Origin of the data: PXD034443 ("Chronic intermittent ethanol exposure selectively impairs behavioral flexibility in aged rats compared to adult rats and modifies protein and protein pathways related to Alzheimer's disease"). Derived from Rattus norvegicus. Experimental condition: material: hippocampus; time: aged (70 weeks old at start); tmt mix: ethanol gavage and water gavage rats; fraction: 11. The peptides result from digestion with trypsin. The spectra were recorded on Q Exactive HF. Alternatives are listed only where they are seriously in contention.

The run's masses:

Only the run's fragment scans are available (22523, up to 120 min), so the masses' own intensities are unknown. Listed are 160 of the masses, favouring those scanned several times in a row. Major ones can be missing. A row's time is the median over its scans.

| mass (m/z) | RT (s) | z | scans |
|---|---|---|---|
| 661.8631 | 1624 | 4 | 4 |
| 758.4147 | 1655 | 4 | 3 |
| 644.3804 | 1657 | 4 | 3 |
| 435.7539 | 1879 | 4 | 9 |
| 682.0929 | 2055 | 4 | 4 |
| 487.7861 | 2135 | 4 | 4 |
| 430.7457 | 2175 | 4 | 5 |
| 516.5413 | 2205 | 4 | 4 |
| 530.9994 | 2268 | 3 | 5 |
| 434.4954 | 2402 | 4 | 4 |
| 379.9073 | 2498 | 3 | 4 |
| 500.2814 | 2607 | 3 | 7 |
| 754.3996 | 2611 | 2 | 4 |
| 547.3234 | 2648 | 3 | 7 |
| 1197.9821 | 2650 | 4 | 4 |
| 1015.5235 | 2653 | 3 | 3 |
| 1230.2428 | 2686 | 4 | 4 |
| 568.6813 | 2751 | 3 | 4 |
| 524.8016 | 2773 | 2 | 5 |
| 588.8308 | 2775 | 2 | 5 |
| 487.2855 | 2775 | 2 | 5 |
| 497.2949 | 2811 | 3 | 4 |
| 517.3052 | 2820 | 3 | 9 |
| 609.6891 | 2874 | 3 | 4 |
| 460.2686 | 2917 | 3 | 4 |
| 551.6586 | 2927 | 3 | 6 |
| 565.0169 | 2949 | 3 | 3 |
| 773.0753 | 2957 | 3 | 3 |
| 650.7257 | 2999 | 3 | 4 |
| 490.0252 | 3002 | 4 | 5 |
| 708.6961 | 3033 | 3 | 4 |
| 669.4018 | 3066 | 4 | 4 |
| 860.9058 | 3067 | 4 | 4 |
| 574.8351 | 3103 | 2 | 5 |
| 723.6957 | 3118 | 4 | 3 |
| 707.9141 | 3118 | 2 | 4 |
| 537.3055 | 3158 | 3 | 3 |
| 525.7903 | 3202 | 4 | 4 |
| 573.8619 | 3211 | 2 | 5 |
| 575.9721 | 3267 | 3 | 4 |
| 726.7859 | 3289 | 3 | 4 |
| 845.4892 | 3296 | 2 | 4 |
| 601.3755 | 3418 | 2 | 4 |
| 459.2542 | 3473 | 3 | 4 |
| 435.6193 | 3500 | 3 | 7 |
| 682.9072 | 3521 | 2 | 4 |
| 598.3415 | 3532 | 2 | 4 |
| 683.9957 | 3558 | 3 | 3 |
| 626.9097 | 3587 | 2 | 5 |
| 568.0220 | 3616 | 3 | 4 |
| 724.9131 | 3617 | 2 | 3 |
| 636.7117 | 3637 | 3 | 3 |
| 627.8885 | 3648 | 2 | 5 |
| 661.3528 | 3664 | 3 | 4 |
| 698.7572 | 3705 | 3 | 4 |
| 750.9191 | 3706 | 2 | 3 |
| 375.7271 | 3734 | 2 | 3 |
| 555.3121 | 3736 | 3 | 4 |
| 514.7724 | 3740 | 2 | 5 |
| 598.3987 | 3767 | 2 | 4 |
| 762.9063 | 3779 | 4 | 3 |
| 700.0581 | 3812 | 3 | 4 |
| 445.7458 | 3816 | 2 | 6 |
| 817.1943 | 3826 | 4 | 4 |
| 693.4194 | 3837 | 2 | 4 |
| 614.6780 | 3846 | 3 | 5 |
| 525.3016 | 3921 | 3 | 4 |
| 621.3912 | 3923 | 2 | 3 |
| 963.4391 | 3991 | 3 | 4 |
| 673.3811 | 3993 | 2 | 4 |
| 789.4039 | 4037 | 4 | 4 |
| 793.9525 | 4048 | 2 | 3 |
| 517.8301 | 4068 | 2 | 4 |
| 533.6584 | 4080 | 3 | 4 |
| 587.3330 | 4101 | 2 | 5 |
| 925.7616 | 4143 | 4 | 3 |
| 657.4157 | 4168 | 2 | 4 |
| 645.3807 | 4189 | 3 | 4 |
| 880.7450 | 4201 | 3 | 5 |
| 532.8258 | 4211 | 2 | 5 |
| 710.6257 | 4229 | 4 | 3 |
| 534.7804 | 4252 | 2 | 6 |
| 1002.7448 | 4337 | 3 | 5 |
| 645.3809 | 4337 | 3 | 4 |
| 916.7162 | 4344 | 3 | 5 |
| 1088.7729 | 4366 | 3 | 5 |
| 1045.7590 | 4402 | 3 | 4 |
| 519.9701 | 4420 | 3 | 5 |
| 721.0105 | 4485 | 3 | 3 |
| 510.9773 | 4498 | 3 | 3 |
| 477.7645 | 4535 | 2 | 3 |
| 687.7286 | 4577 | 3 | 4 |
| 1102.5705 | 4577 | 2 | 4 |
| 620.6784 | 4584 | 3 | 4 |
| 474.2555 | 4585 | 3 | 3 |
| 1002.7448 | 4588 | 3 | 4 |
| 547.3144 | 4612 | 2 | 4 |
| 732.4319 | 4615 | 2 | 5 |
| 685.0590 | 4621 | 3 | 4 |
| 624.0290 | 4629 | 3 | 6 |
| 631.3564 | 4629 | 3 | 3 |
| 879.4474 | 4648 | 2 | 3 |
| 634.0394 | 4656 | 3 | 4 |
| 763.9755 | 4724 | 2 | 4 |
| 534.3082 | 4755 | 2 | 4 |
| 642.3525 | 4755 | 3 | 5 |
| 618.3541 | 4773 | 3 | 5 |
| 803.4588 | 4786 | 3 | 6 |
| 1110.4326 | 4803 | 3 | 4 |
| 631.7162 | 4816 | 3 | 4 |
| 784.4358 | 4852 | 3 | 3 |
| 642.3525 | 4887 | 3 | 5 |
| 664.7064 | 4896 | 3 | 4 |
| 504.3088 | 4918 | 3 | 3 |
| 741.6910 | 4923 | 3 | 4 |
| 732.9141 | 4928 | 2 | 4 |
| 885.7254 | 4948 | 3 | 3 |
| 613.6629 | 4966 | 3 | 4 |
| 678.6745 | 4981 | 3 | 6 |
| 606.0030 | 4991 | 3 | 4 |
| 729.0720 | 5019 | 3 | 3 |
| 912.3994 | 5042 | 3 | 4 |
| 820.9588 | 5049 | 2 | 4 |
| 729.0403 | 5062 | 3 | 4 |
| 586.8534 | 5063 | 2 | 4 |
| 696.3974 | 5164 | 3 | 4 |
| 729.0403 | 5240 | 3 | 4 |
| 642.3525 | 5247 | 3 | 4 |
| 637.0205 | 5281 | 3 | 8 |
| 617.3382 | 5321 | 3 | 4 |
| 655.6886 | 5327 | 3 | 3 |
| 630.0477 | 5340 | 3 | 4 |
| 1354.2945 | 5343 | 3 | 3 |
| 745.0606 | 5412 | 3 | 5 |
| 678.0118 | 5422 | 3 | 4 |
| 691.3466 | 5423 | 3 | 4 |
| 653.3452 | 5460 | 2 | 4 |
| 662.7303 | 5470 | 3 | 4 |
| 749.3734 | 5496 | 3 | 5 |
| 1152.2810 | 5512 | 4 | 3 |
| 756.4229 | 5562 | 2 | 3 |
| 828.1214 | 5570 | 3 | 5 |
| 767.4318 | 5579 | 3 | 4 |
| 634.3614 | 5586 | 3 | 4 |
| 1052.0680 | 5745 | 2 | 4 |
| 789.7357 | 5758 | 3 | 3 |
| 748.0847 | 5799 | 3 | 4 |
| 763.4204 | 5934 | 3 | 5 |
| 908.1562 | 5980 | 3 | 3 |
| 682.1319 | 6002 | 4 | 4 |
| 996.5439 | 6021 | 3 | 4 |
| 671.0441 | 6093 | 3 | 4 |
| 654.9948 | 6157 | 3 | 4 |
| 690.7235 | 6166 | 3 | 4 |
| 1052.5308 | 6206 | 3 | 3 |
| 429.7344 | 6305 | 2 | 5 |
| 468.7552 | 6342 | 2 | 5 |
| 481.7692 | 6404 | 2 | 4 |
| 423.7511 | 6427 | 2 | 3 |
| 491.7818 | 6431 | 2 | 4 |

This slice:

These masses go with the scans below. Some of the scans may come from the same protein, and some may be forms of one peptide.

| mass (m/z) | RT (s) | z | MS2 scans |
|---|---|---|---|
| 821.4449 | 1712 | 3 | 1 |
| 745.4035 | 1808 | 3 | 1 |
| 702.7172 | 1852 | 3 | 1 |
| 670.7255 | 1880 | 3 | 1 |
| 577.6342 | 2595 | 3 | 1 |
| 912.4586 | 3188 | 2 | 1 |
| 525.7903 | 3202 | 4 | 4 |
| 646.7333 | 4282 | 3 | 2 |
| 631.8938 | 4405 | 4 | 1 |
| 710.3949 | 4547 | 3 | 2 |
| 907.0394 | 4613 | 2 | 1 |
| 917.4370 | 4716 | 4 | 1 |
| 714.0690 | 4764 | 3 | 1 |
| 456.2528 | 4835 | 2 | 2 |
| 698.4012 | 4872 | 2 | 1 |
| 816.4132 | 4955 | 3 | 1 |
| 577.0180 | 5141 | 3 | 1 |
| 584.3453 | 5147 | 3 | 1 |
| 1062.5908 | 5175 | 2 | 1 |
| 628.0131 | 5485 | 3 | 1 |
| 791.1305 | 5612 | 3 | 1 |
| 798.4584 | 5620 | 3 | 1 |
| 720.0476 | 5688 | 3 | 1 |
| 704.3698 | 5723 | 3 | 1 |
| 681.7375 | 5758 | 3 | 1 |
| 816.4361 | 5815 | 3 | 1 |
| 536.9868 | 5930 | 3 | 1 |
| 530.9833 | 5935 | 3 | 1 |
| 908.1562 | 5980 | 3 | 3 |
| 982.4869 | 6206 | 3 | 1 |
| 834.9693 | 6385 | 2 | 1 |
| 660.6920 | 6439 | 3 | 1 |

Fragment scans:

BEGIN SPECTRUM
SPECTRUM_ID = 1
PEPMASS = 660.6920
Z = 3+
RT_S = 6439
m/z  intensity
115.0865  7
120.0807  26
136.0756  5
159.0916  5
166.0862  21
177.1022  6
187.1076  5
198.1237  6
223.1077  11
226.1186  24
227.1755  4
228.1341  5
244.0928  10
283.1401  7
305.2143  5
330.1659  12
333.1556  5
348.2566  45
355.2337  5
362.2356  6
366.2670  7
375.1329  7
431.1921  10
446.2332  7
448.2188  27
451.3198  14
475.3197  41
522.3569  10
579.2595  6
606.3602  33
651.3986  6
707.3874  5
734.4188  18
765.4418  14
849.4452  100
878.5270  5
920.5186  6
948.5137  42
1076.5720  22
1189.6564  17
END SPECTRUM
Fragment matches: Imm-F (120.0807); y1 (166.0862); PQ-CO internal (198.1237); y2 (223.1077); PQ internal (226.1186); LL internal (227.1755); VQ internal (228.1341); QD internal (244.0928); PQG internal (283.1401); tag ion (305.2143); y3-H2O (333.1556); QLL internal (355.2337); b1 (362.2356); MQD internal (375.1329); y4-NH3 (431.1921); y4 (448.2188); b2 (475.3197); y5 (579.2595); b3 (606.3602); b4 (734.4188); b5 (849.4452); a6 (920.5186); b6 (948.5137); b7 (1076.5720); b8 (1189.6564)
Putative peptide: (+304.21)-GIMQDVQLLVMPQGF
Assignment confidence: near certain
Source protein: Protein kinase C-binding protein NELL2 (Nell2, Q62918)

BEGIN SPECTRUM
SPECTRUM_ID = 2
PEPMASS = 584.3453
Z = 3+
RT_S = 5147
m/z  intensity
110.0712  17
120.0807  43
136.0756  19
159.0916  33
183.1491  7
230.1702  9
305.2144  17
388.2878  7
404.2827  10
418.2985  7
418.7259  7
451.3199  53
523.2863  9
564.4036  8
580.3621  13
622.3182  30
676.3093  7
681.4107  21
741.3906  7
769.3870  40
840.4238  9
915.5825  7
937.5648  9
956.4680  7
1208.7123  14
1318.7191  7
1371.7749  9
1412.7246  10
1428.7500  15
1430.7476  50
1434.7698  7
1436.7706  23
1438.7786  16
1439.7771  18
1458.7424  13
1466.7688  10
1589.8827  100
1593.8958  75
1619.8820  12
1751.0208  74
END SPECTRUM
Fragment matches: Imm-Y (136.0756); tag ion (305.2144); b1 (404.2827); y1 (451.3199); b6 (937.5648); precursor (1751.0208)
Putative peptide: (+304.21)-VGLLLDYEAK(+304.21) and a sodium ion in place of a proton (+21.982 Da), position not fixed by the fragments
Assignment confidence: long shot
Source protein: SPRY domain-containing protein 4 (Spryd4, Q4FZT8), if the peptide is right

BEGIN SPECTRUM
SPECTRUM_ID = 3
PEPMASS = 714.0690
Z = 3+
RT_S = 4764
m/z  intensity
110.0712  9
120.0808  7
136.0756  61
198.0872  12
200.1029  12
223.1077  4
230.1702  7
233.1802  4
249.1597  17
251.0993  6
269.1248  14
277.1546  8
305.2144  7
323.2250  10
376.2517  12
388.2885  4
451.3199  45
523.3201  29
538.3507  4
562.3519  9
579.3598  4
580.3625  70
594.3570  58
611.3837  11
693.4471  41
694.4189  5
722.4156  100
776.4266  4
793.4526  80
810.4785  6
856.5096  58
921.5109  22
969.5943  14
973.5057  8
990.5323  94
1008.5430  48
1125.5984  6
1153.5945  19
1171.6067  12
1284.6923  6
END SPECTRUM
Fragment matches: Imm-F (120.0808); Imm-Y (136.0756); AQ internal (200.1029); YI-CO internal (249.1597); YI internal (277.1546); tag ion (305.2144); b1 (376.2517); y1 (451.3199); b2 (523.3201); y2-H2O (562.3519); y2 (580.3625); b3 (594.3570); y3 (693.4471); a4 (694.4189); b4 (722.4156); b5-NH3 (776.4266); b5 (793.4526); y4 (856.5096); b6 (921.5109); y5 (969.5943); b7-H2O (990.5323); b7 (1008.5430); b8-H2O (1153.5945); b8 (1171.6067); b9 (1284.6923)
Putative peptide: (+304.21)-AFAQAQSYIYIEK(+304.21)
Assignment confidence: near certain
Source protein: Alpha-1-macroglobulin (A1m, Q63041)

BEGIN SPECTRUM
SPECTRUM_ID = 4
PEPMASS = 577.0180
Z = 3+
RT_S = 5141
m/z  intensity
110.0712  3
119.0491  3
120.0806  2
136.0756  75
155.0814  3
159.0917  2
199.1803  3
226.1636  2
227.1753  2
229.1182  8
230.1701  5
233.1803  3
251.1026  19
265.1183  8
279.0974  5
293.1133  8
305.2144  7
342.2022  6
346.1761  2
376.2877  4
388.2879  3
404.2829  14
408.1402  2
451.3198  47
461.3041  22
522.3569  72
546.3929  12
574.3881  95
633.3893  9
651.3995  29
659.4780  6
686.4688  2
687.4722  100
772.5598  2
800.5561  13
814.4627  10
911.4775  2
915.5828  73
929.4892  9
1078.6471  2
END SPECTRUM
Fragment matches: Imm-Y (136.0756); LL-CO internal (199.1803); y1++ (226.1636); LL internal (227.1753); LD internal (229.1182); DY-CO internal (251.1026); YE-CO internal (265.1183); DY internal (279.0974); YE internal (293.1133); tag ion (305.2144); LLD internal (342.2022); a1 (376.2877); b1 (404.2829); DYE internal (408.1402); y1 (451.3198); b2 (461.3041); y2 (522.3569); a3 (546.3929); b3 (574.3881); y3-H2O (633.3893); y3 (651.3995); a4 (659.4780); b4 (687.4722); a5 (772.5598); b5 (800.5561); y4 (814.4627); y5-H2O (911.4775); b6 (915.5828); y5 (929.4892); b7 (1078.6471)
Putative peptide: (+304.21)-VGLLLDYEAK(+304.21)
Assignment confidence: near certain
Source protein: SPRY domain-containing protein 4 (Spryd4, Q4FZT8)

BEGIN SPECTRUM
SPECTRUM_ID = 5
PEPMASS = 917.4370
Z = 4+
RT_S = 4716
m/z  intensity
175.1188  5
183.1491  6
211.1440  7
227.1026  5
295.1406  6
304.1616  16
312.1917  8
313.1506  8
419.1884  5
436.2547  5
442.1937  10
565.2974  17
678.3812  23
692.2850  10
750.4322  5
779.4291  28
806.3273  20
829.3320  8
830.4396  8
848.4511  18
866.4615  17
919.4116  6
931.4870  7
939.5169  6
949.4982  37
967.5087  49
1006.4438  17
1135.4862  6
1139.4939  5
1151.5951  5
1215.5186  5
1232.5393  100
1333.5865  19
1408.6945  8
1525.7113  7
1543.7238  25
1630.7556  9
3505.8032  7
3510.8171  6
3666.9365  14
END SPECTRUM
Fragment matches: y1 (175.1188); PL-CO internal (183.1491); PL internal (211.1440); PE internal (227.1026); PSQ-H2O internal (295.1406); y2 (304.1616); PLT internal (312.1917); PSQ internal (313.1506); y3 (419.1884); b1 (436.2547); PSQE internal (442.1937); b2 (565.2974); b3 (678.3812); y6 (692.2850); b4 (779.4291); y7 (806.3273); b5-H2O (848.4511); b5 (866.4615); y8 (919.4116); a6 (939.5169); b6-H2O (949.4982); b6 (967.5087); y9 (1006.4438); y10 (1135.4862); b8 (1151.5951); y11-NH3 (1215.5186); y11 (1232.5393); y12 (1333.5865); b10 (1408.6945); y14-H2O (1525.7113); y14 (1543.7238); y15 (1630.7556)
Putative peptide: (+304.21)-MELTSTPSQESAGGDLQSPLTPESINGTDDER
Assignment confidence: near certain
Source protein: Homer protein homolog 1 (Homer1, Q9Z214)

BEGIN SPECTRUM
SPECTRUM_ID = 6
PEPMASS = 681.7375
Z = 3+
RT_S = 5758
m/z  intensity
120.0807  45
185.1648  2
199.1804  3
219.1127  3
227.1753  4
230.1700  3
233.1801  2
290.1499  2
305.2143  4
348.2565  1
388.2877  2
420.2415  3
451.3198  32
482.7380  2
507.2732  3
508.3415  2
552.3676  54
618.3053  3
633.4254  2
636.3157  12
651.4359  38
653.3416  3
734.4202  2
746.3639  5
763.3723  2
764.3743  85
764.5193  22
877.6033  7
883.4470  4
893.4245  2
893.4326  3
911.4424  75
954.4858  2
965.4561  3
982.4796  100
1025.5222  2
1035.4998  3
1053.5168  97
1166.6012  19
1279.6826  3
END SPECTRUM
Fragment matches: Imm-F (120.0807); LL-CO internal (199.1804); FA internal (219.1127); LL internal (227.1753); FAA internal (290.1499); tag ion (305.2143); b1 (420.2415); y1 (451.3198); b2 (507.2732); y2 (552.3676); b3-H2O (618.3053); y3-H2O (633.4254); b3 (636.3157); y3 (651.4359); b4-H2O (746.3639); b4 (764.3743); y4 (764.5193); y5 (877.6033); a5 (883.4470); b5-H2O (893.4326); b5 (911.4424); a6 (954.4858); b6-NH3 (965.4561); b6 (982.4796); a7 (1025.5222); b7-H2O (1035.4998); b7 (1053.5168); b8 (1166.6012); b9 (1279.6826)
Putative peptide: (+304.21)-DSEQFAALLLVTK(+304.21)
Assignment confidence: near certain
Source protein: Neurochondrin (Ncdn, O35095)

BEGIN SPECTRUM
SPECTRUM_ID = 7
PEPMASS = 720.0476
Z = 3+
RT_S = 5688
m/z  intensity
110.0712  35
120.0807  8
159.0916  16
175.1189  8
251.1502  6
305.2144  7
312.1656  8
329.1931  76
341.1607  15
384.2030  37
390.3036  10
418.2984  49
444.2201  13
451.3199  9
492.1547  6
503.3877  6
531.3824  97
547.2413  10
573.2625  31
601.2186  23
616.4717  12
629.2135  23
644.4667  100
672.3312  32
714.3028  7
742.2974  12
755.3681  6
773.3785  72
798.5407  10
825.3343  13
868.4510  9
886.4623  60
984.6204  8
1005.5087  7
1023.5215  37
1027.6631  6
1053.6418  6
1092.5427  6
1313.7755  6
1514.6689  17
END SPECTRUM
Fragment matches: Imm-H (110.0712); Imm-W (159.0916); y1 (175.1189); HL internal (251.1502); tag ion (305.2144); y3-NH3 (312.1656); y3 (329.1931); PGW internal (341.1607); a1 (390.3036); b1 (418.2984); y4 (444.2201); PGWC(+47.98) internal (492.1547); a2 (503.3877); b2 (531.3824); y5 (573.2625); a3 (616.4717); PGWC(+47.98)H internal (629.2135); b3 (644.4667); y6 (672.3312); PGWC(+47.98)HL internal (742.2974); y7-H2O (755.3681); y7 (773.3785); b5 (798.5407); y8-H2O (868.4510); y8 (886.4623); b6 (984.6204); y9-H2O (1005.5087); y9 (1023.5215); y13 (1514.6689)
Putative peptide: (+304.21)-LLLPGWC(+47.98)HLTVEDGPR
Assignment confidence: very likely
Source protein: Neurochondrin (Ncdn, O35095)

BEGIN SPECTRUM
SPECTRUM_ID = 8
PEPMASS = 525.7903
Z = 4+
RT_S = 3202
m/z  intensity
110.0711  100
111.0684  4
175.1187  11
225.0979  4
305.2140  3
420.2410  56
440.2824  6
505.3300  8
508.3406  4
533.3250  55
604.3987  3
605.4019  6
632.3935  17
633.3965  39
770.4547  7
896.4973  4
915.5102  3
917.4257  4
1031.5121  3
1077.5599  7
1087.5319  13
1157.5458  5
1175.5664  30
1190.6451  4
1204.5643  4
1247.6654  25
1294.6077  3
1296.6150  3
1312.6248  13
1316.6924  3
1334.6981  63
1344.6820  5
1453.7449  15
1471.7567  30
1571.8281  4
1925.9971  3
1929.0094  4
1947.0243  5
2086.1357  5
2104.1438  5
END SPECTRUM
Fragment matches: none made
Putative peptide: no peptide assigned

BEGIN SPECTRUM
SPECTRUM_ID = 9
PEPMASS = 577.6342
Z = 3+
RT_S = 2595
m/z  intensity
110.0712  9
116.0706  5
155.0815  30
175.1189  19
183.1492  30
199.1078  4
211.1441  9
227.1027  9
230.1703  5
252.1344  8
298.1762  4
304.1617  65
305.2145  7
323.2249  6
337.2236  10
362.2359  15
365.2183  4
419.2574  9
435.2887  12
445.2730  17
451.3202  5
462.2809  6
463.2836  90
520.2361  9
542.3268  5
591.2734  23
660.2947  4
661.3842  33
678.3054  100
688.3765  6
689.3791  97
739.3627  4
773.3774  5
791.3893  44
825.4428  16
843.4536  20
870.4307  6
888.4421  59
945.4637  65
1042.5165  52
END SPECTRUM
Fragment matches: PG internal (155.0815); y1 (175.1189); PL-CO internal (183.1492); TP internal (199.1078); PL internal (211.1441); PE internal (227.1027); PGP internal (252.1344); PLS internal (298.1762); y2 (304.1617); tag ion (305.2145); b1 (362.2359); PGPL internal (365.2183); a2 (435.2887); b2-H2O (445.2730); b2 (463.2836); y4 (520.2361); b3-H2O (542.3268); y5 (591.2734); y6-H2O (660.2947); a4 (661.3842); y6 (678.3054); b4 (689.3791); y7-H2O (773.3774); y7 (791.3893); b6-H2O (825.4428); b6 (843.4536); y8-H2O (870.4307); y8 (888.4421); y9 (945.4637); y10 (1042.5165)
Putative peptide: (+304.21)-GTPEPGPLSATDER
Assignment confidence: near certain
Source protein: Aspartyl aminopeptidase (Dnpep, A6JW17)

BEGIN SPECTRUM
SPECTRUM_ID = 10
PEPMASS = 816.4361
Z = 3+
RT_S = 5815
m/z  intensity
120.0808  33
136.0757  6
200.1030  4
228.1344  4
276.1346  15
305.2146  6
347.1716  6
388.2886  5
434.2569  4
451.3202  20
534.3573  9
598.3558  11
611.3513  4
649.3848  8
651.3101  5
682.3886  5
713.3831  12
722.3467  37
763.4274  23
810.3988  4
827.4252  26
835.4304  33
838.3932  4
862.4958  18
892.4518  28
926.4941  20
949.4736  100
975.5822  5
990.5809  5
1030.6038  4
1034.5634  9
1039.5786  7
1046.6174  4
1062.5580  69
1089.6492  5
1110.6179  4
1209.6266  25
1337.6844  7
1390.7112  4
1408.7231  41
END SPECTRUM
Fragment matches: Imm-F (120.0808); QA internal (200.1030); LGG internal (228.1344); FQ internal (276.1346); tag ion (305.2146); FQA internal (347.1716); b1 (434.2569); y1 (451.3202); y2-CH4SO (534.3573); y2 (598.3558); y3-CH4SO (649.3848); b3 (651.3101); y3 (713.3831); b4 (722.3467); y4-CH4SO (763.4274); y4-NH3 (810.3988); y4 (827.4252); b5 (835.4304); y5-CH4SO (862.4958); b6 (892.4518); y5 (926.4941); b7 (949.4736); y6-CH4SO (975.5822); a8 (1034.5634); y6 (1039.5786); y7-CH4SO (1046.6174); b8 (1062.5580); y7 (1110.6179); b9 (1209.6266); b10 (1337.6844); b11-H2O (1390.7112); b11 (1408.7231)
Putative peptide: (+304.21)-EC(+57.02)GALGGLFQAIVNDM(+15.99)K(+304.21)
Assignment confidence: near certain
Source protein: MTSS I-BAR domain containing 2 (Mtss2, D4A3S6)

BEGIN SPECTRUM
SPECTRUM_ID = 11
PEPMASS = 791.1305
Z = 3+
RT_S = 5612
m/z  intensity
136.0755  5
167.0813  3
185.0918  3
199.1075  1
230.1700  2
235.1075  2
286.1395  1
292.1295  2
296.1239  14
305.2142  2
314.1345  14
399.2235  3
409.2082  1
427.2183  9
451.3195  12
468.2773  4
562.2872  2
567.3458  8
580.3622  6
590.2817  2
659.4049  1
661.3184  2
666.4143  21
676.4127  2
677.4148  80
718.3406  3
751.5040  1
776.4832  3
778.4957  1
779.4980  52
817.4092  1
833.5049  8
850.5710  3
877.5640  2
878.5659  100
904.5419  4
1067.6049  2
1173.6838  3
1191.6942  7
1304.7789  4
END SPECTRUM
Fragment matches: Imm-Y (136.0755); PS-H2O internal (167.0813); PS internal (185.0918); YA internal (235.1075); YAG internal (292.1295); PSE-H2O internal (296.1239); tag ion (305.2142); PSE internal (314.1345); PSEL internal (427.2183); y1 (451.3195); b1 (468.2773); b2 (567.3458); y2 (580.3622); PSELY internal (590.2817); y3-H2O (659.4049); PSELYA internal (661.3184); b3 (666.4143); y3 (677.4148); a4 (751.5040); y4 (776.4832); b4 (779.4980); y5 (833.5049); a5 (850.5710); b5 (878.5659); y6 (904.5419); y7 (1067.6049); b8-H2O (1173.6838); b8 (1191.6942); b9 (1304.7789)
Putative peptide: (+304.21)-YVVLVPSELYAGVPEK(+304.21)
Assignment confidence: near certain
Source protein: Alpha-1-macroglobulin (A1m, Q63041)

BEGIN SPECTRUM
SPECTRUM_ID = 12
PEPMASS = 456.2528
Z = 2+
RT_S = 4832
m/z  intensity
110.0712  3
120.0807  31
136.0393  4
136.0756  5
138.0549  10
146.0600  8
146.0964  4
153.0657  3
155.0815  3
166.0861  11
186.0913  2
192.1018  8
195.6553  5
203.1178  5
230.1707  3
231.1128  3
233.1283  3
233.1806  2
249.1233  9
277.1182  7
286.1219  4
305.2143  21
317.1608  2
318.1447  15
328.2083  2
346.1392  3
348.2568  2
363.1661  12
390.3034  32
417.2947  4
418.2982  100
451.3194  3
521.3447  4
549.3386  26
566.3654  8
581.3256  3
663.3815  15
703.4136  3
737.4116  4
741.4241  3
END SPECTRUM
Fragment matches: none made
Putative peptide: unidentified

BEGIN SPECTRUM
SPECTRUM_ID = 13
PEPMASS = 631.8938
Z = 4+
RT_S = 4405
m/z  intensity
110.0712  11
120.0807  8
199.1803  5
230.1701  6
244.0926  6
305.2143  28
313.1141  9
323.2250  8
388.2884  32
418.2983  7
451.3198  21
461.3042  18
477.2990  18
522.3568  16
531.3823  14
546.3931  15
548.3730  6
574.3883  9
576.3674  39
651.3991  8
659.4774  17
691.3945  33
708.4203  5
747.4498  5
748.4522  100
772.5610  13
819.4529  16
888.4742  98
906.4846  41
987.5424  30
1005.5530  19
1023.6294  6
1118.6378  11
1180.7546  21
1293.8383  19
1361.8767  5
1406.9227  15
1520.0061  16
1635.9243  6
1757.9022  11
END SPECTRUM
Fragment matches: DQ internal (244.0926); tag ion (305.2143); y1 (451.3198); b2 (477.2990); y2 (522.3568); LK(+304.21) internal (546.3931); a3 (548.3730); b3 (576.3674); y3 (651.3991); LLK(+304.21) internal (659.4774); b4 (691.3945); y4 (748.4522); LLLK(+304.21) internal (772.5610); b5 (819.4529); b6-H2O (888.4742); b6 (906.4846); b7-H2O (987.5424); b7 (1005.5530); b8 (1118.6378); y5 (1180.7546); y6 (1293.8383); y7 (1406.9227); y8 (1520.0061)
Putative peptide: (+304.21)-TAVDQSVLLLK(+304.21)PEAK(+304.21)
Assignment confidence: near certain
Source protein: Alpha-1-macroglobulin (A1m, Q63041)

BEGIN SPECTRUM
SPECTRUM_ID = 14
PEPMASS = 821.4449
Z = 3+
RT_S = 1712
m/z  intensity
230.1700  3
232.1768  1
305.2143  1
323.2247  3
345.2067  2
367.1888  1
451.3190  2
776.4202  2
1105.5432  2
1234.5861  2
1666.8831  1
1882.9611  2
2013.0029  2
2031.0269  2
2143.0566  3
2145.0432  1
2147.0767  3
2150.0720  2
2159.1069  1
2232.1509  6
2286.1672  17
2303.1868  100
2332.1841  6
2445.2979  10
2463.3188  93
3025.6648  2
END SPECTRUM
Fragment matches: tag ion (305.2143); y1 (451.3190); b4 (776.4202); b7 (1105.5432); b8 (1234.5861); b9 (1666.8831); b11 (1882.9611)
Putative peptide: (+304.21)-EARDEAEEK(+304.21)SEEK(+304.21)
Assignment confidence: very likely
Source protein: RAN binding protein 1 (Ranbp1, D4A2G9)

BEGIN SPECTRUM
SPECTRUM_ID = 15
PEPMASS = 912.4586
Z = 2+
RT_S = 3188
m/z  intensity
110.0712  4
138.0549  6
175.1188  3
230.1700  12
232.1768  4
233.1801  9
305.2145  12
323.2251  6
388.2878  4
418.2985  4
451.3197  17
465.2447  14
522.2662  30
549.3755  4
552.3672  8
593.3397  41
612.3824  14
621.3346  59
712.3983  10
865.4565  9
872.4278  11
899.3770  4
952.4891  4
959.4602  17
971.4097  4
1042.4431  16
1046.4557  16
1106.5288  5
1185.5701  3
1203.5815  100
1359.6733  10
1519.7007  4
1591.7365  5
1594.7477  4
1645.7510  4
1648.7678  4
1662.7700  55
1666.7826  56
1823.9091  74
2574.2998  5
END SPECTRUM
Fragment matches: tag ion (305.2145); y1 (451.3197); b1 (465.2447); b2 (522.2662); y2 (552.3672); a3 (593.3397); b3 (621.3346); y3 (712.3983); b5 (865.4565); y4 (872.4278); b6 (952.4891); y5 (959.4602); y6 (1106.5288); y7-H2O (1185.5701); y7 (1203.5815); y9 (1359.6733); precursor (1823.9091)
Putative peptide: (+304.21)-C(+57.02)GVPFSC(+57.02)C(+57.02)TK(+304.21)
Assignment confidence: near certain
Source protein: Tetraspanin-5 (Tspan5, Q68VK5)

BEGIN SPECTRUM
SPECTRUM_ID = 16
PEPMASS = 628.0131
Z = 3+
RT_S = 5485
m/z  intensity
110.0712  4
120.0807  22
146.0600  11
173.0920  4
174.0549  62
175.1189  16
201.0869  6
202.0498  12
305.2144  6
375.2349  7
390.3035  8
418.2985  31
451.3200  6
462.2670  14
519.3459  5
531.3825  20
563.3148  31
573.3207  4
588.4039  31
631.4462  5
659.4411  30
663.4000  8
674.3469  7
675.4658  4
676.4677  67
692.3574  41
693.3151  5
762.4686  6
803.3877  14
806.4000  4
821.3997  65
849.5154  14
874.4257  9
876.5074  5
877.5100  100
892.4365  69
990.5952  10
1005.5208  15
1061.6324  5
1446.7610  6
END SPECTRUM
Fragment matches: AE-CO internal (173.0920); y1 (175.1189); AE internal (201.0869); tag ion (305.2144); y3 (375.2349); a1 (390.3035); b1 (418.2985); y4 (462.2670); b2 (531.3825); y5 (563.3148); b3 (588.4039); a4 (631.4462); b4 (659.4411); y6-H2O (674.3469); y6 (692.3574); y7-H2O (803.3877); y7 (821.3997); a5 (849.5154); y8-H2O (874.4257); b5 (877.5100); y8 (892.4365); b6 (990.5952); y9 (1005.5208); b7 (1061.6324)
Putative peptide: (+304.21)-ILGAW(+31.99)LAEETSSLR
Assignment confidence: very likely
Source protein: Neurochondrin (Ncdn, O35095)

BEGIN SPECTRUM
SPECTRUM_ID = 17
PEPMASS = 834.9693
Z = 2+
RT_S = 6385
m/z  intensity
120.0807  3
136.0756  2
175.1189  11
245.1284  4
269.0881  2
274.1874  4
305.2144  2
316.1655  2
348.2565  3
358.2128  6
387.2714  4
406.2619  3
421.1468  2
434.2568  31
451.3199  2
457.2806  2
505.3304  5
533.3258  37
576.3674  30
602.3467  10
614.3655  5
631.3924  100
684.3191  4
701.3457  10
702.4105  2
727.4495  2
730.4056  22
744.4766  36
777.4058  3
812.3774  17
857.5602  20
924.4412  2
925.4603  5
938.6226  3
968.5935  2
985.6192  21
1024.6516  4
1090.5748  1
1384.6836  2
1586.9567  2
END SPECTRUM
Fragment matches: Imm-F (120.0807); y1 (175.1189); PF internal (245.1284); y2 (274.1874); tag ion (305.2144); LPF internal (358.2128); y3 (387.2714); a1 (406.2619); b1 (434.2568); PFLV internal (457.2806); a2 (505.3304); b2 (533.3258); y5-NH3 (614.3655); y5 (631.3924); b3 (684.3191); y6-NH3 (727.4495); y6 (744.4766); b4 (812.3774); y7 (857.5602); b5 (925.4603); y8-NH3 (968.5935); y8 (985.6192)
Putative peptide: (+304.21)-EVC(+47.98)QLLPFLVR
Assignment confidence: very likely
Source protein: Neurochondrin (Ncdn, O35095)

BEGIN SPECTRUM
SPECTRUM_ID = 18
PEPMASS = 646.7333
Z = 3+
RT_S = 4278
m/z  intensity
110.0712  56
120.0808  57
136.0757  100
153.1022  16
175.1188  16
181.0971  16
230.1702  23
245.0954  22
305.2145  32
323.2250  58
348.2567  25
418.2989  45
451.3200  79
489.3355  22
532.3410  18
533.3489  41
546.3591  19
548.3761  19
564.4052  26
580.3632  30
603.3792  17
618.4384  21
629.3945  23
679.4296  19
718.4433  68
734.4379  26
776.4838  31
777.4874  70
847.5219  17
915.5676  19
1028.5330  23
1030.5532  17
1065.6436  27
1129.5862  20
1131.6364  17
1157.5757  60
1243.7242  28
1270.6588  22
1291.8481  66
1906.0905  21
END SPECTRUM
Fragment matches: none made
Putative peptide: unassigned

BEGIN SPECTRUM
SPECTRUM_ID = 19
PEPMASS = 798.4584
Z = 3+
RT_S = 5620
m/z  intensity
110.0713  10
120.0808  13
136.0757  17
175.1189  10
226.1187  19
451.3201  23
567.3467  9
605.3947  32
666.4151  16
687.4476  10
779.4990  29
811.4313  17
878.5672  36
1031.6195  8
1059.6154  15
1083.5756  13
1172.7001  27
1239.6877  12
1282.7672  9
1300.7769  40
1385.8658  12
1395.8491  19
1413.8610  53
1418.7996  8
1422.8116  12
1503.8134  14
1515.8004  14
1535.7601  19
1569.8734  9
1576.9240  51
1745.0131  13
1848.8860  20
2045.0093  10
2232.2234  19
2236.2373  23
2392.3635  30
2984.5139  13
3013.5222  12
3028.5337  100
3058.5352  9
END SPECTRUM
Fragment matches: Imm-Y (136.0757); y1 (451.3201); b2 (567.3467); b3 (666.4151); b4 (779.4990); b5 (878.5672); y11 (1515.8004)
Putative peptide: (+304.21)-YVVLVPSELYAGVPEK(+304.21) with a sodium ion in place of a proton (+21.982 Da) (unlocalised)
Assignment confidence: toss-up
Source protein: Alpha-1-macroglobulin (A1m, Q63041), if the peptide is right

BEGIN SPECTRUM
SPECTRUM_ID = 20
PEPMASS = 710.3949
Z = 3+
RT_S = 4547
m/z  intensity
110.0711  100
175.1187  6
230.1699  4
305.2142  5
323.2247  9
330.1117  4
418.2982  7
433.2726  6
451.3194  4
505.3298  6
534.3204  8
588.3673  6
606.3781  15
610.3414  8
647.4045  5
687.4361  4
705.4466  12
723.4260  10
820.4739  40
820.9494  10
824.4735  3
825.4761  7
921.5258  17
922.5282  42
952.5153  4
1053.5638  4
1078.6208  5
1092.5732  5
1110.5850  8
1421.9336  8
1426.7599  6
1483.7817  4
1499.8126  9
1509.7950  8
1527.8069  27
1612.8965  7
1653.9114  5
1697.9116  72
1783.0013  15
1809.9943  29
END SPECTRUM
Fragment matches: Imm-H (110.0711); y1 (175.1187); tag ion (305.2142); b1 (418.2982); b2 (505.3298); b3-H2O (588.3673); b3 (606.3781); y5 (610.3414); b4-H2O (687.4361); b4 (705.4466); y6 (723.4260); b5 (820.4739); y7 (824.4735); y8 (921.5258)
Putative peptide: (+304.21)-LSTVDMTGVPTLANLHR
Assignment confidence: near certain
Source protein: Phosphatidylglycerophosphatase and protein-tyrosine phosphatase 1 (Ptpmt1, P0C089)

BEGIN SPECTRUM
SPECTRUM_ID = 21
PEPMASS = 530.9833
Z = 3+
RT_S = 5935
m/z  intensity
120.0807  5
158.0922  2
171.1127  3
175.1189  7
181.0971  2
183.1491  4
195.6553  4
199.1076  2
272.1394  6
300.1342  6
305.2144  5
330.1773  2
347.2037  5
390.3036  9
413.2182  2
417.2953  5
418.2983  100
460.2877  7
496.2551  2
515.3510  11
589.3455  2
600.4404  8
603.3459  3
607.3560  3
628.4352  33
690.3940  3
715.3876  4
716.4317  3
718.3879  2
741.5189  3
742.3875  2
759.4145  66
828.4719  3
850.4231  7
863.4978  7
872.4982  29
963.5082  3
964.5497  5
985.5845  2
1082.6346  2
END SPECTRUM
Fragment matches: Imm-F (120.0807); y1-NH3 (158.0922); y1 (175.1189); tag ion (305.2144); y3-NH3 (330.1773); y3 (347.2037); a1 (390.3036); b1 (418.2983); y4 (460.2877); b2 (515.3510); y5-H2O (589.3455); a3 (600.4404); y5 (607.3560); b3 (628.4352); y6 (690.3940); b4 (741.5189); y7 (850.4231); y8 (963.5082)
Putative peptide: (+304.21)-IPILC(+57.02)T(-18.01)FLTAR
Assignment confidence: very likely
Source protein: Neurochondrin (Ncdn, O35095)

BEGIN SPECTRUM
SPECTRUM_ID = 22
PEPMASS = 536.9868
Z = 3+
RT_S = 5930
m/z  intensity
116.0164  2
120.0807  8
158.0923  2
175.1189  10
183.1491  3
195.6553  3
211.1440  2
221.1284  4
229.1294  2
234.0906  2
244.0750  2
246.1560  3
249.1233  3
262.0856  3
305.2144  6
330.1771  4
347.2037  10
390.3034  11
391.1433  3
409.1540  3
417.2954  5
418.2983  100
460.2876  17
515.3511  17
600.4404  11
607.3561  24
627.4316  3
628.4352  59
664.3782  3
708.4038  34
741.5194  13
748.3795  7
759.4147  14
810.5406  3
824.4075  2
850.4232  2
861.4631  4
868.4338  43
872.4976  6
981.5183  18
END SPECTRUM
Relative to scan 21, the neutral mass is about 18.01 Da heavier. The peaks in common include that scan's b1, b2, b3, b4, y1, y3, y4 and y5. Shifted by that mass: scan 21's y6 to 708.4038, y7 to 868.4338, y8 to 981.5183.
Fragment matches: Imm-F (120.0807); y1-NH3 (158.0923); y1 (175.1189); PI-CO internal (183.1491); PI internal (211.1440); TF-CO internal (221.1284); y2-NH3 (229.1294); C(+57.02)T-CO internal (234.0906); C(+57.02)T-H2O internal (244.0750); y2 (246.1560); TF internal (249.1233); C(+57.02)T internal (262.0856); tag ion (305.2144); y3-NH3 (330.1771); y3 (347.2037); a1 (390.3034); C(+57.02)TF-H2O internal (391.1433); C(+57.02)TF internal (409.1540); b1 (418.2983); y4 (460.2876); b2 (515.3511); a3 (600.4404); y5 (607.3561); b3 (628.4352); y6 (708.4038); b4 (741.5194); y7-H2O (850.4232); y7 (868.4338); y8 (981.5183)
Putative peptide: (+304.21)-IPILC(+57.02)TFLTAR
Assignment confidence: near certain
Source protein: Neurochondrin (Ncdn, O35095)

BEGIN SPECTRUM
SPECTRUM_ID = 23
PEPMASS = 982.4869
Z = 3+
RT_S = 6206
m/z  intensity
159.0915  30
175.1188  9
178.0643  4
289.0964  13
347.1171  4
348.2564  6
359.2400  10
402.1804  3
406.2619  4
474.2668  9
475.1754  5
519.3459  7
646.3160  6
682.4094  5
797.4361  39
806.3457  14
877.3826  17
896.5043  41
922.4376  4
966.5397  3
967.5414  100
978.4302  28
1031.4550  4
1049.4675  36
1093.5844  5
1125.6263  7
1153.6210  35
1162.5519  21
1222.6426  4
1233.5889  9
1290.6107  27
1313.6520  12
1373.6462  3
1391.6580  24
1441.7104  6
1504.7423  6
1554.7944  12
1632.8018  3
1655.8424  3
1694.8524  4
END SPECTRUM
Fragment matches: Imm-W (159.0915); y1 (175.1188); C(+57.02)Q internal (289.0964); WC(+57.02) internal (347.1171); y3 (359.2400); C(+57.02)QL internal (402.1804); b1 (406.2619); y4 (474.2668); WC(+57.02)Q internal (475.1754); b2 (519.3459); y6 (646.3160); b3 (682.4094); b4 (797.4361); y7 (806.3457); y8 (877.3826); b5 (896.5043); b6 (967.5414); y9 (978.4302); y10-H2O (1031.4550); y10 (1049.4675); a7 (1125.6263); b7 (1153.6210); y11 (1162.5519); y12 (1233.5889); y13 (1290.6107); b8 (1313.6520); y14-H2O (1373.6462); y14 (1391.6580); b9 (1441.7104); y15 (1504.7423); b10 (1554.7944); y16 (1632.8018); b11 (1655.8424); b12-H2O (1694.8524)
Putative peptide: (+304.21)-TIYDVAWC(+57.02)QLTGALATAC(+57.02)GDDAIR
Assignment confidence: near certain
Source protein: Probable cytosolic iron-sulfur protein assembly protein CIAO1 (Ciao1, Q5M7T1)

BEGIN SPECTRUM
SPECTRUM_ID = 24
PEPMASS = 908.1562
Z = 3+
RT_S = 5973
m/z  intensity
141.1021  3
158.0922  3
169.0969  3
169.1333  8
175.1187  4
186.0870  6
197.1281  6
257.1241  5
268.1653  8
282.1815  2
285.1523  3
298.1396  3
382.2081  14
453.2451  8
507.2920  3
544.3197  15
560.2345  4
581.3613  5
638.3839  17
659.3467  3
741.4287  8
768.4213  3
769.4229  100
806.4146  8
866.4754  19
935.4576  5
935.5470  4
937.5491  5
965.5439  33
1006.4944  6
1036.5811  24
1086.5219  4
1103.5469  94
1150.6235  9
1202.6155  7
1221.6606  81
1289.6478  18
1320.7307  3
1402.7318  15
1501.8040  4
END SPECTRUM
Fragment matches: PA-CO internal (141.1021); y1-NH3 (158.0922); PA internal (169.0969); PV-CO internal (169.1333); y1 (175.1187); AN internal (186.0870); PV internal (197.1281); QQ internal (257.1241); PVA internal (268.1653); PAE internal (298.1396); PVAN internal (382.2081); PVANA internal (453.2451); y4 (544.3197); PAEFD internal (560.2345); b2 (581.3613); b3 (638.3839); y5 (659.3467); a4 (741.4287); b4 (769.4229); y6 (806.4146); b5 (866.4754); y7 (935.4576); a6 (937.5491); b6 (965.5439); y8 (1006.4944); b7 (1036.5811); y9-NH3 (1086.5219); y9 (1103.5469); b8 (1150.6235); y10 (1202.6155); b9 (1221.6606); y11 (1289.6478); b10 (1320.7307); y12 (1402.7318); y13 (1501.8040)
Putative peptide: (+304.21)-YLGMPVANAVISVPAEFDLQQR
Assignment confidence: near certain
Source protein: Heat shock 70 kDa protein 13 (Hspa13, O35162)

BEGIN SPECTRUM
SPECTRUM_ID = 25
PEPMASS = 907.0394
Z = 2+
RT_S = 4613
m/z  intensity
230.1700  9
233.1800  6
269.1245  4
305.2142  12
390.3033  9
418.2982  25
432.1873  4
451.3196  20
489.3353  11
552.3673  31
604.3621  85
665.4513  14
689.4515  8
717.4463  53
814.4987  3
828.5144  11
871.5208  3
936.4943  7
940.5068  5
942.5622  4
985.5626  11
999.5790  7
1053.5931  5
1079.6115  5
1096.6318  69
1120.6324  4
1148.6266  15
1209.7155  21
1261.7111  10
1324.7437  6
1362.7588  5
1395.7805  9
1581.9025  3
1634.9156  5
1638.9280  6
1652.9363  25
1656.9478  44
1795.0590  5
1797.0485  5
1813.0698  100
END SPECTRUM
Fragment matches: PGN internal (269.1245); tag ion (305.2142); a1 (390.3033); b1 (418.2982); PGNY internal (432.1873); y1 (451.3196); b2 (489.3353); y2 (552.3673); b3 (604.3621); y3 (665.4513); a4 (689.4515); b4 (717.4463); b5 (814.4987); y4 (828.5144); b6 (871.5208); y5 (942.5622); b7 (985.5626); y6 (999.5790); y7-NH3 (1079.6115); y7 (1096.6318); a8 (1120.6324); b8 (1148.6266); y8 (1209.7155); b9 (1261.7111); y9 (1324.7437); b10 (1362.7588); y10 (1395.7805); precursor (1813.0698)
Putative peptide: (+304.21)-LADLPGNYITK(+304.21)
Assignment confidence: near certain
Source protein: Alpha-1-macroglobulin (A1m, Q63041)

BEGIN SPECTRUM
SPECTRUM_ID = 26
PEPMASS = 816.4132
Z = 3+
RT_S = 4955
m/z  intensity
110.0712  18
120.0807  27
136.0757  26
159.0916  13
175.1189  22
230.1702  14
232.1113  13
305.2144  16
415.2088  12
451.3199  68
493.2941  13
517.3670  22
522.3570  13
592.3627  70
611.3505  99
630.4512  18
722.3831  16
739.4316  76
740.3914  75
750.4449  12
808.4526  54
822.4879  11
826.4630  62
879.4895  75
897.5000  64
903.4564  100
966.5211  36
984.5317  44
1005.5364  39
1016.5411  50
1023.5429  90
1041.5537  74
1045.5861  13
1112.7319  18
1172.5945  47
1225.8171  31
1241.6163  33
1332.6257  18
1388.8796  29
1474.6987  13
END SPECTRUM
Fragment matches: Imm-F (120.0807); Imm-Y (136.0757); tag ion (305.2144); y1 (451.3199); b2 (493.2941); b3 (592.3627); y2 (611.3505); y3-H2O (722.3831); b4 (739.4316); y3 (740.3914); b5-H2O (808.4526); b5 (826.4630); b6-H2O (879.4895); b6 (897.5000); y4 (903.4564); b7-H2O (966.5211); b7 (984.5317); y5 (1016.5411); b8-H2O (1023.5429); b8 (1041.5537); b9 (1172.5945); b10 (1332.6257)
Putative peptide: (+304.21)-STVFSASGMC(+57.02)VLYEC(+57.02)K(+304.21)
Assignment confidence: near certain
Source protein: Protein kinase C-binding protein NELL2 (Nell2, Q62918)

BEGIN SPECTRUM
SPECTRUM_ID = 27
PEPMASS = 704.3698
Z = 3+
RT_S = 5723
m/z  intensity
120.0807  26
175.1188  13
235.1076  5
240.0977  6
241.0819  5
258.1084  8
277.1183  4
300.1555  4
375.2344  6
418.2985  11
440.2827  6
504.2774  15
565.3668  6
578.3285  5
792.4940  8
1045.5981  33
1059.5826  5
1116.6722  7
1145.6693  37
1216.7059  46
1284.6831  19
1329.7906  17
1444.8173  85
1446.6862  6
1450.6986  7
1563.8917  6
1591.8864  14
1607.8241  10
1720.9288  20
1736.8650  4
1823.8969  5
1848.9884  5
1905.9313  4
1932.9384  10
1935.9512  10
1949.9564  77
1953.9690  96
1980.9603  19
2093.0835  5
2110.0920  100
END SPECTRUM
Fragment matches: Imm-F (120.0807); y1 (175.1188); y3 (375.2344); b1 (418.2985); y4 (504.2774); b2 (565.3668); b5 (792.4940); b12 (1607.8241); b13 (1736.8650); b14 (1823.8969)
Putative peptide: (+304.21)-LFIGGLSFETTDESLR with a sodium ion in place of a proton (+21.982 Da) (unlocalised)
Assignment confidence: toss-up
Source protein: Heterogeneous nuclear ribonucleoprotein A1 (Hnrnpa1, P04256), if the peptide is right

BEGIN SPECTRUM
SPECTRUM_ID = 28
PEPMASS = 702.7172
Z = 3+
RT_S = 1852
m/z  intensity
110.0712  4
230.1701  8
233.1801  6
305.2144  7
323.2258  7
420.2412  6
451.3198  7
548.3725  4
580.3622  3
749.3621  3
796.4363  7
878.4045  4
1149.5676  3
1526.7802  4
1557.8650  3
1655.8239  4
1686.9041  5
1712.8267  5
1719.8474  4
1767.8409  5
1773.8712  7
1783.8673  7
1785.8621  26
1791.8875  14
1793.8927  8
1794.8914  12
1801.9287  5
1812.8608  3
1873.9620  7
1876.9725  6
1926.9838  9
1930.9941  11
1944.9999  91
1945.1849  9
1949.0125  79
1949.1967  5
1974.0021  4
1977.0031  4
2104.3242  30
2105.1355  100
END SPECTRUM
Relative to scan 14, this peptide measures about 356.18 Da lighter. Shared peaks include scan 14's y1. Shifted by that mass: scan 14's b4 to 420.2412 (b1 here), b7 to 749.3621 (b4 here), b8 to 878.4045 (b5 here), b11 to 1526.7802 (b8 here).
Fragment matches: tag ion (305.2144); b1 (420.2412); y1 (451.3198); y2 (580.3622); b4 (749.3621); y4 (796.4363); b5 (878.4045); b8 (1526.7802); y8 (1557.8650); b9 (1655.8239); y9 (1686.9041)
Putative peptide: (+304.21)-DEAEEK(+304.21)SEEK(+304.21)
Assignment confidence: very likely
Source protein: RAN binding protein 1 (Ranbp1, D4A2G9)

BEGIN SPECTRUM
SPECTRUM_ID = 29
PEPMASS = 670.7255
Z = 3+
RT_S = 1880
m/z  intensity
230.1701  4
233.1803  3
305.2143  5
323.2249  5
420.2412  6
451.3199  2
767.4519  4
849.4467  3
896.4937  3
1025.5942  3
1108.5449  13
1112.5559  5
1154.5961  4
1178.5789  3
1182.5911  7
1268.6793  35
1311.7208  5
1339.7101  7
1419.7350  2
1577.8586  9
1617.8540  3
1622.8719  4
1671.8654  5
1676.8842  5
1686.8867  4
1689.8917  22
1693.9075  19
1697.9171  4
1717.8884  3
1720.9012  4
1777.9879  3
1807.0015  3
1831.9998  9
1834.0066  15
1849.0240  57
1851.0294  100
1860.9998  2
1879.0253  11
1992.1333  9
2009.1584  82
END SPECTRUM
Fragment matches: tag ion (305.2143); y1 (451.3199); y3 (767.4519); y4 (896.4937); y6-H2O (1154.5961)
Putative peptide: (+304.21)-TK(+304.21)FEEC(+57.02)RK(+304.21)
Assignment confidence: very likely
Source protein: RAN binding protein 1 (Ranbp1, D4A2G9)

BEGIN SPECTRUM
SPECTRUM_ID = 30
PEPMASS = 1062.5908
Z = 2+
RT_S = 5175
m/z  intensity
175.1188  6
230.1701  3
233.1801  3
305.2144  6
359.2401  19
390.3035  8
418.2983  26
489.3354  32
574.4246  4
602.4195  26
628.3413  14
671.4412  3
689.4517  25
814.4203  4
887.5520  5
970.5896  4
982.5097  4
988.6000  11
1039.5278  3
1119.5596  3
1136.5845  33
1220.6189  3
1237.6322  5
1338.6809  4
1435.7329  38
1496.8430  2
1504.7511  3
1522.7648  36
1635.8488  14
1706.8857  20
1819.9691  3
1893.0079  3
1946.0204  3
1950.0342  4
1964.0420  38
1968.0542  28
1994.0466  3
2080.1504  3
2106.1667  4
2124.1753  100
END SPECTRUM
Fragment matches: y1 (175.1188); tag ion (305.2144); y3 (359.2401); a1 (390.3035); b1 (418.2983); b2 (489.3354); a3 (574.4246); b3 (602.4195); y6 (628.3413); b4-H2O (671.4412); b4 (689.4517); y7 (814.4203); b6 (887.5520); b7-H2O (970.5896); y9 (982.5097); b7 (988.6000); y10 (1039.5278); y11-NH3 (1119.5596); y11 (1136.5845); y12 (1237.6322); y13 (1338.6809); y14 (1435.7329); b12 (1496.8430); y15-H2O (1504.7511); y15 (1522.7648); y16 (1635.8488); y17 (1706.8857); precursor (2124.1753)
Putative peptide: (+304.21)-LAISPTTPGPAWPGDALR
Assignment confidence: near certain
Source protein: Neurochondrin (Ncdn, O35095)

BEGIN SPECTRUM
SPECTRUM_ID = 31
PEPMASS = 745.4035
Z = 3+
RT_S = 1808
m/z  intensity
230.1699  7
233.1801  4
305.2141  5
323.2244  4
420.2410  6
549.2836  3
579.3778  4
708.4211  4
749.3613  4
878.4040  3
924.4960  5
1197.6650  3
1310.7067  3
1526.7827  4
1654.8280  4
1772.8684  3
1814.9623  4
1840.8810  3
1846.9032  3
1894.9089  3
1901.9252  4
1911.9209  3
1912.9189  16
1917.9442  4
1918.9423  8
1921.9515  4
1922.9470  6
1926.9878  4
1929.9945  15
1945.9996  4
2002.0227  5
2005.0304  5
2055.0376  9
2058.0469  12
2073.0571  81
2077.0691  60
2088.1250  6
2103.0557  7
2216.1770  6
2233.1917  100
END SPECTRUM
Against scan 28, the neutral mass is about 128.06 Da heavier. The peaks in common include that scan's b1, b4, b5 and b8. Moved by the same mass: scan 28's y1 to 579.3778 (y2 here), y2 to 708.4211 (y3 here), y4 to 924.4960 (y5 here), y9 to 1814.9623 (y10 here).
Fragment matches: tag ion (305.2141); b1 (420.2410); b2 (549.2836); y2 (579.3778); y3 (708.4211); b4 (749.3613); b5 (878.4040); y5 (924.4960); b6 (1310.7067); b8 (1526.7827); y10 (1814.9623); b10 (2088.1250)
Putative peptide: (+304.21)-DEAEEK(+304.21)SEEK(+304.21)Q
Assignment confidence: very likely
Source protein: RAN binding protein 1 (Ranbp1, D4A2G9)

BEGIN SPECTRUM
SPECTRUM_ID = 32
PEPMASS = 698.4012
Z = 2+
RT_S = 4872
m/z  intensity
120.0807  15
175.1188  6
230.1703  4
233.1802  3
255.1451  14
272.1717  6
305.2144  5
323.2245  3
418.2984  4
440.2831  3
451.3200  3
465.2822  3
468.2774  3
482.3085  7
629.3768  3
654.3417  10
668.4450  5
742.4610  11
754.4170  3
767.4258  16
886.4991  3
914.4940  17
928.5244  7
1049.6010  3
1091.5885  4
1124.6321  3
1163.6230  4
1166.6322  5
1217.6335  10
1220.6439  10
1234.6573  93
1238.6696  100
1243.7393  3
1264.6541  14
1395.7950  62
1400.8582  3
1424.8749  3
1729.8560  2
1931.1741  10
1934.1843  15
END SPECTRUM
Fragment matches: Imm-F (120.0807); y1 (175.1188); y2-NH3 (255.1451); y2 (272.1717); tag ion (305.2144); a1 (440.2831); y4-NH3 (465.2822); b1 (468.2774); y4 (482.3085); y5 (629.3768); b3 (654.3417); y6 (742.4610); b4 (767.4258); a5 (886.4991); b5 (914.4940); y8 (928.5244); b7 (1124.6321); precursor (1395.7950)
Putative peptide: (+304.21)-YGELFPLPR
Assignment confidence: near certain
Source protein: tryptophan--tRNA ligase (Wars2, F1M8H2)

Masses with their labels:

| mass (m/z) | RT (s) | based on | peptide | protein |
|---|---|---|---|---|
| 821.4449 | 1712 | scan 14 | (+304.21)-EARDEAEEK(+304.21)SEEK(+304.21) | Ranbp1 |
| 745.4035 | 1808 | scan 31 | (+304.21)-DEAEEK(+304.21)SEEK(+304.21)Q | Ranbp1 |
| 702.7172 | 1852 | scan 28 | (+304.21)-DEAEEK(+304.21)SEEK(+304.21) | Ranbp1 |
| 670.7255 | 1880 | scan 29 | (+304.21)-TK(+304.21)FEEC(+57.02)RK(+304.21) | Ranbp1 |
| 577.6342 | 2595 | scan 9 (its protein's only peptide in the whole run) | (+304.21)-GTPEPGPLSATDER | Dnpep (rests on one peptide) |
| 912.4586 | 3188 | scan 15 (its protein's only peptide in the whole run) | (+304.21)-C(+57.02)GVPFSC(+57.02)C(+57.02)TK(+304.21) | Tspan5 (rests on one peptide) |
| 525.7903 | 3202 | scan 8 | unknown | - |
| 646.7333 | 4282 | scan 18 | unknown | - |
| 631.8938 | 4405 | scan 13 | (+304.21)-TAVDQSVLLLK(+304.21)PEAK(+304.21) | A1m |
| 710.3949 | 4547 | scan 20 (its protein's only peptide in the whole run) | (+304.21)-LSTVDMTGVPTLANLHR | Ptpmt1 (rests on one peptide) |
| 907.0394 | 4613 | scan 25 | (+304.21)-LADLPGNYITK(+304.21) | A1m |
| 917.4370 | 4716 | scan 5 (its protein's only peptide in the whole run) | (+304.21)-MELTSTPSQESAGGDLQSPLTPESINGTDDER | Homer1 (rests on one peptide) |
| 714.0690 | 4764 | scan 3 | (+304.21)-AFAQAQSYIYIEK(+304.21) | A1m |
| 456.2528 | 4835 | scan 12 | unknown | - |
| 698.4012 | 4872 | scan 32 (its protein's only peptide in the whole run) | (+304.21)-YGELFPLPR | Wars2 (rests on one peptide) |
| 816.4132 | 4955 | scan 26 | (+304.21)-STVFSASGMC(+57.02)VLYEC(+57.02)K(+304.21) | Nell2 |
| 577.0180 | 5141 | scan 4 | (+304.21)-VGLLLDYEAK(+304.21) | Spryd4 |
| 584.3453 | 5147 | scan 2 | (+304.21)-VGLLLDYEAK(+304.21) with a sodium ion in place of a proton (+21.982 Da); the site is not settled (only a guess) | Spryd4, if the peptide is right |
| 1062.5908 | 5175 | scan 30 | (+304.21)-LAISPTTPGPAWPGDALR | Ncdn |
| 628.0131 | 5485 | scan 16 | (+304.21)-ILGAW(+31.99)LAEETSSLR | Ncdn |
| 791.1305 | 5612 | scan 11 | (+304.21)-YVVLVPSELYAGVPEK(+304.21) | A1m |
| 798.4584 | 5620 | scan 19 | (+304.21)-YVVLVPSELYAGVPEK(+304.21) plus a sodium ion in place of a proton (+21.982 Da), site not determined (only a guess) | A1m, if the peptide is right |
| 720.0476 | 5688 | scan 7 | (+304.21)-LLLPGWC(+47.98)HLTVEDGPR | Ncdn |
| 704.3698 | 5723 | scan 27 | (+304.21)-LFIGGLSFETTDESLR and a sodium ion in place of a proton (+21.982 Da), position not fixed by the fragments (only a guess) | Hnrnpa1, if the peptide is right |
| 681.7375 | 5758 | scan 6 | (+304.21)-DSEQFAALLLVTK(+304.21) | Ncdn |
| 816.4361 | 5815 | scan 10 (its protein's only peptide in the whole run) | (+304.21)-EC(+57.02)GALGGLFQAIVNDM(+15.99)K(+304.21) | Mtss2 (rests on one peptide) |
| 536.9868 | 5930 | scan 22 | (+304.21)-IPILC(+57.02)TFLTAR | Ncdn |
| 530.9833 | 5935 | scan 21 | (+304.21)-IPILC(+57.02)T(-18.01)FLTAR | Ncdn |
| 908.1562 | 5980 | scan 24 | (+304.21)-YLGMPVANAVISVPAEFDLQQR | Hspa13 |
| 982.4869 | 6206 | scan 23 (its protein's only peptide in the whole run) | (+304.21)-TIYDVAWC(+57.02)QLTGALATAC(+57.02)GDDAIR | Ciao1 (rests on one peptide) |
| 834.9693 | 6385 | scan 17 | (+304.21)-EVC(+47.98)QLLPFLVR | Ncdn |
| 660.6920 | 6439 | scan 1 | (+304.21)-GIMQDVQLLVMPQGF | Nell2 |

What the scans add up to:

- Scans 1 and 26: 2 peptides of Protein kinase C-binding protein NELL2 (Nell2, Q62918). These scans cover residues 206-220 and 350-365 of its 819 residues.
- Scans 3, 11, 13 and 25: 4 peptides of Alpha-1-macroglobulin (A1m, Q63041). These scans cover residues 31-46, 597-611, 1063-1075 and 1328-1338 of its 1500 residues. Scan 19 may belong here too.
- Scans 6, 7, 16, 17, 21, 22 and 30: 6 peptides of Neurochondrin (Ncdn, O35095). These scans cover residues 49-61, 130-140, 398-411, 413-423 and 445-478 of its 729 residues.
- Scans 14, 28, 29 and 31: 4 peptides of RAN binding protein 1 (Ranbp1, D4A2G9). These scans cover residues 169-176 and 206-219 of its 219 residues.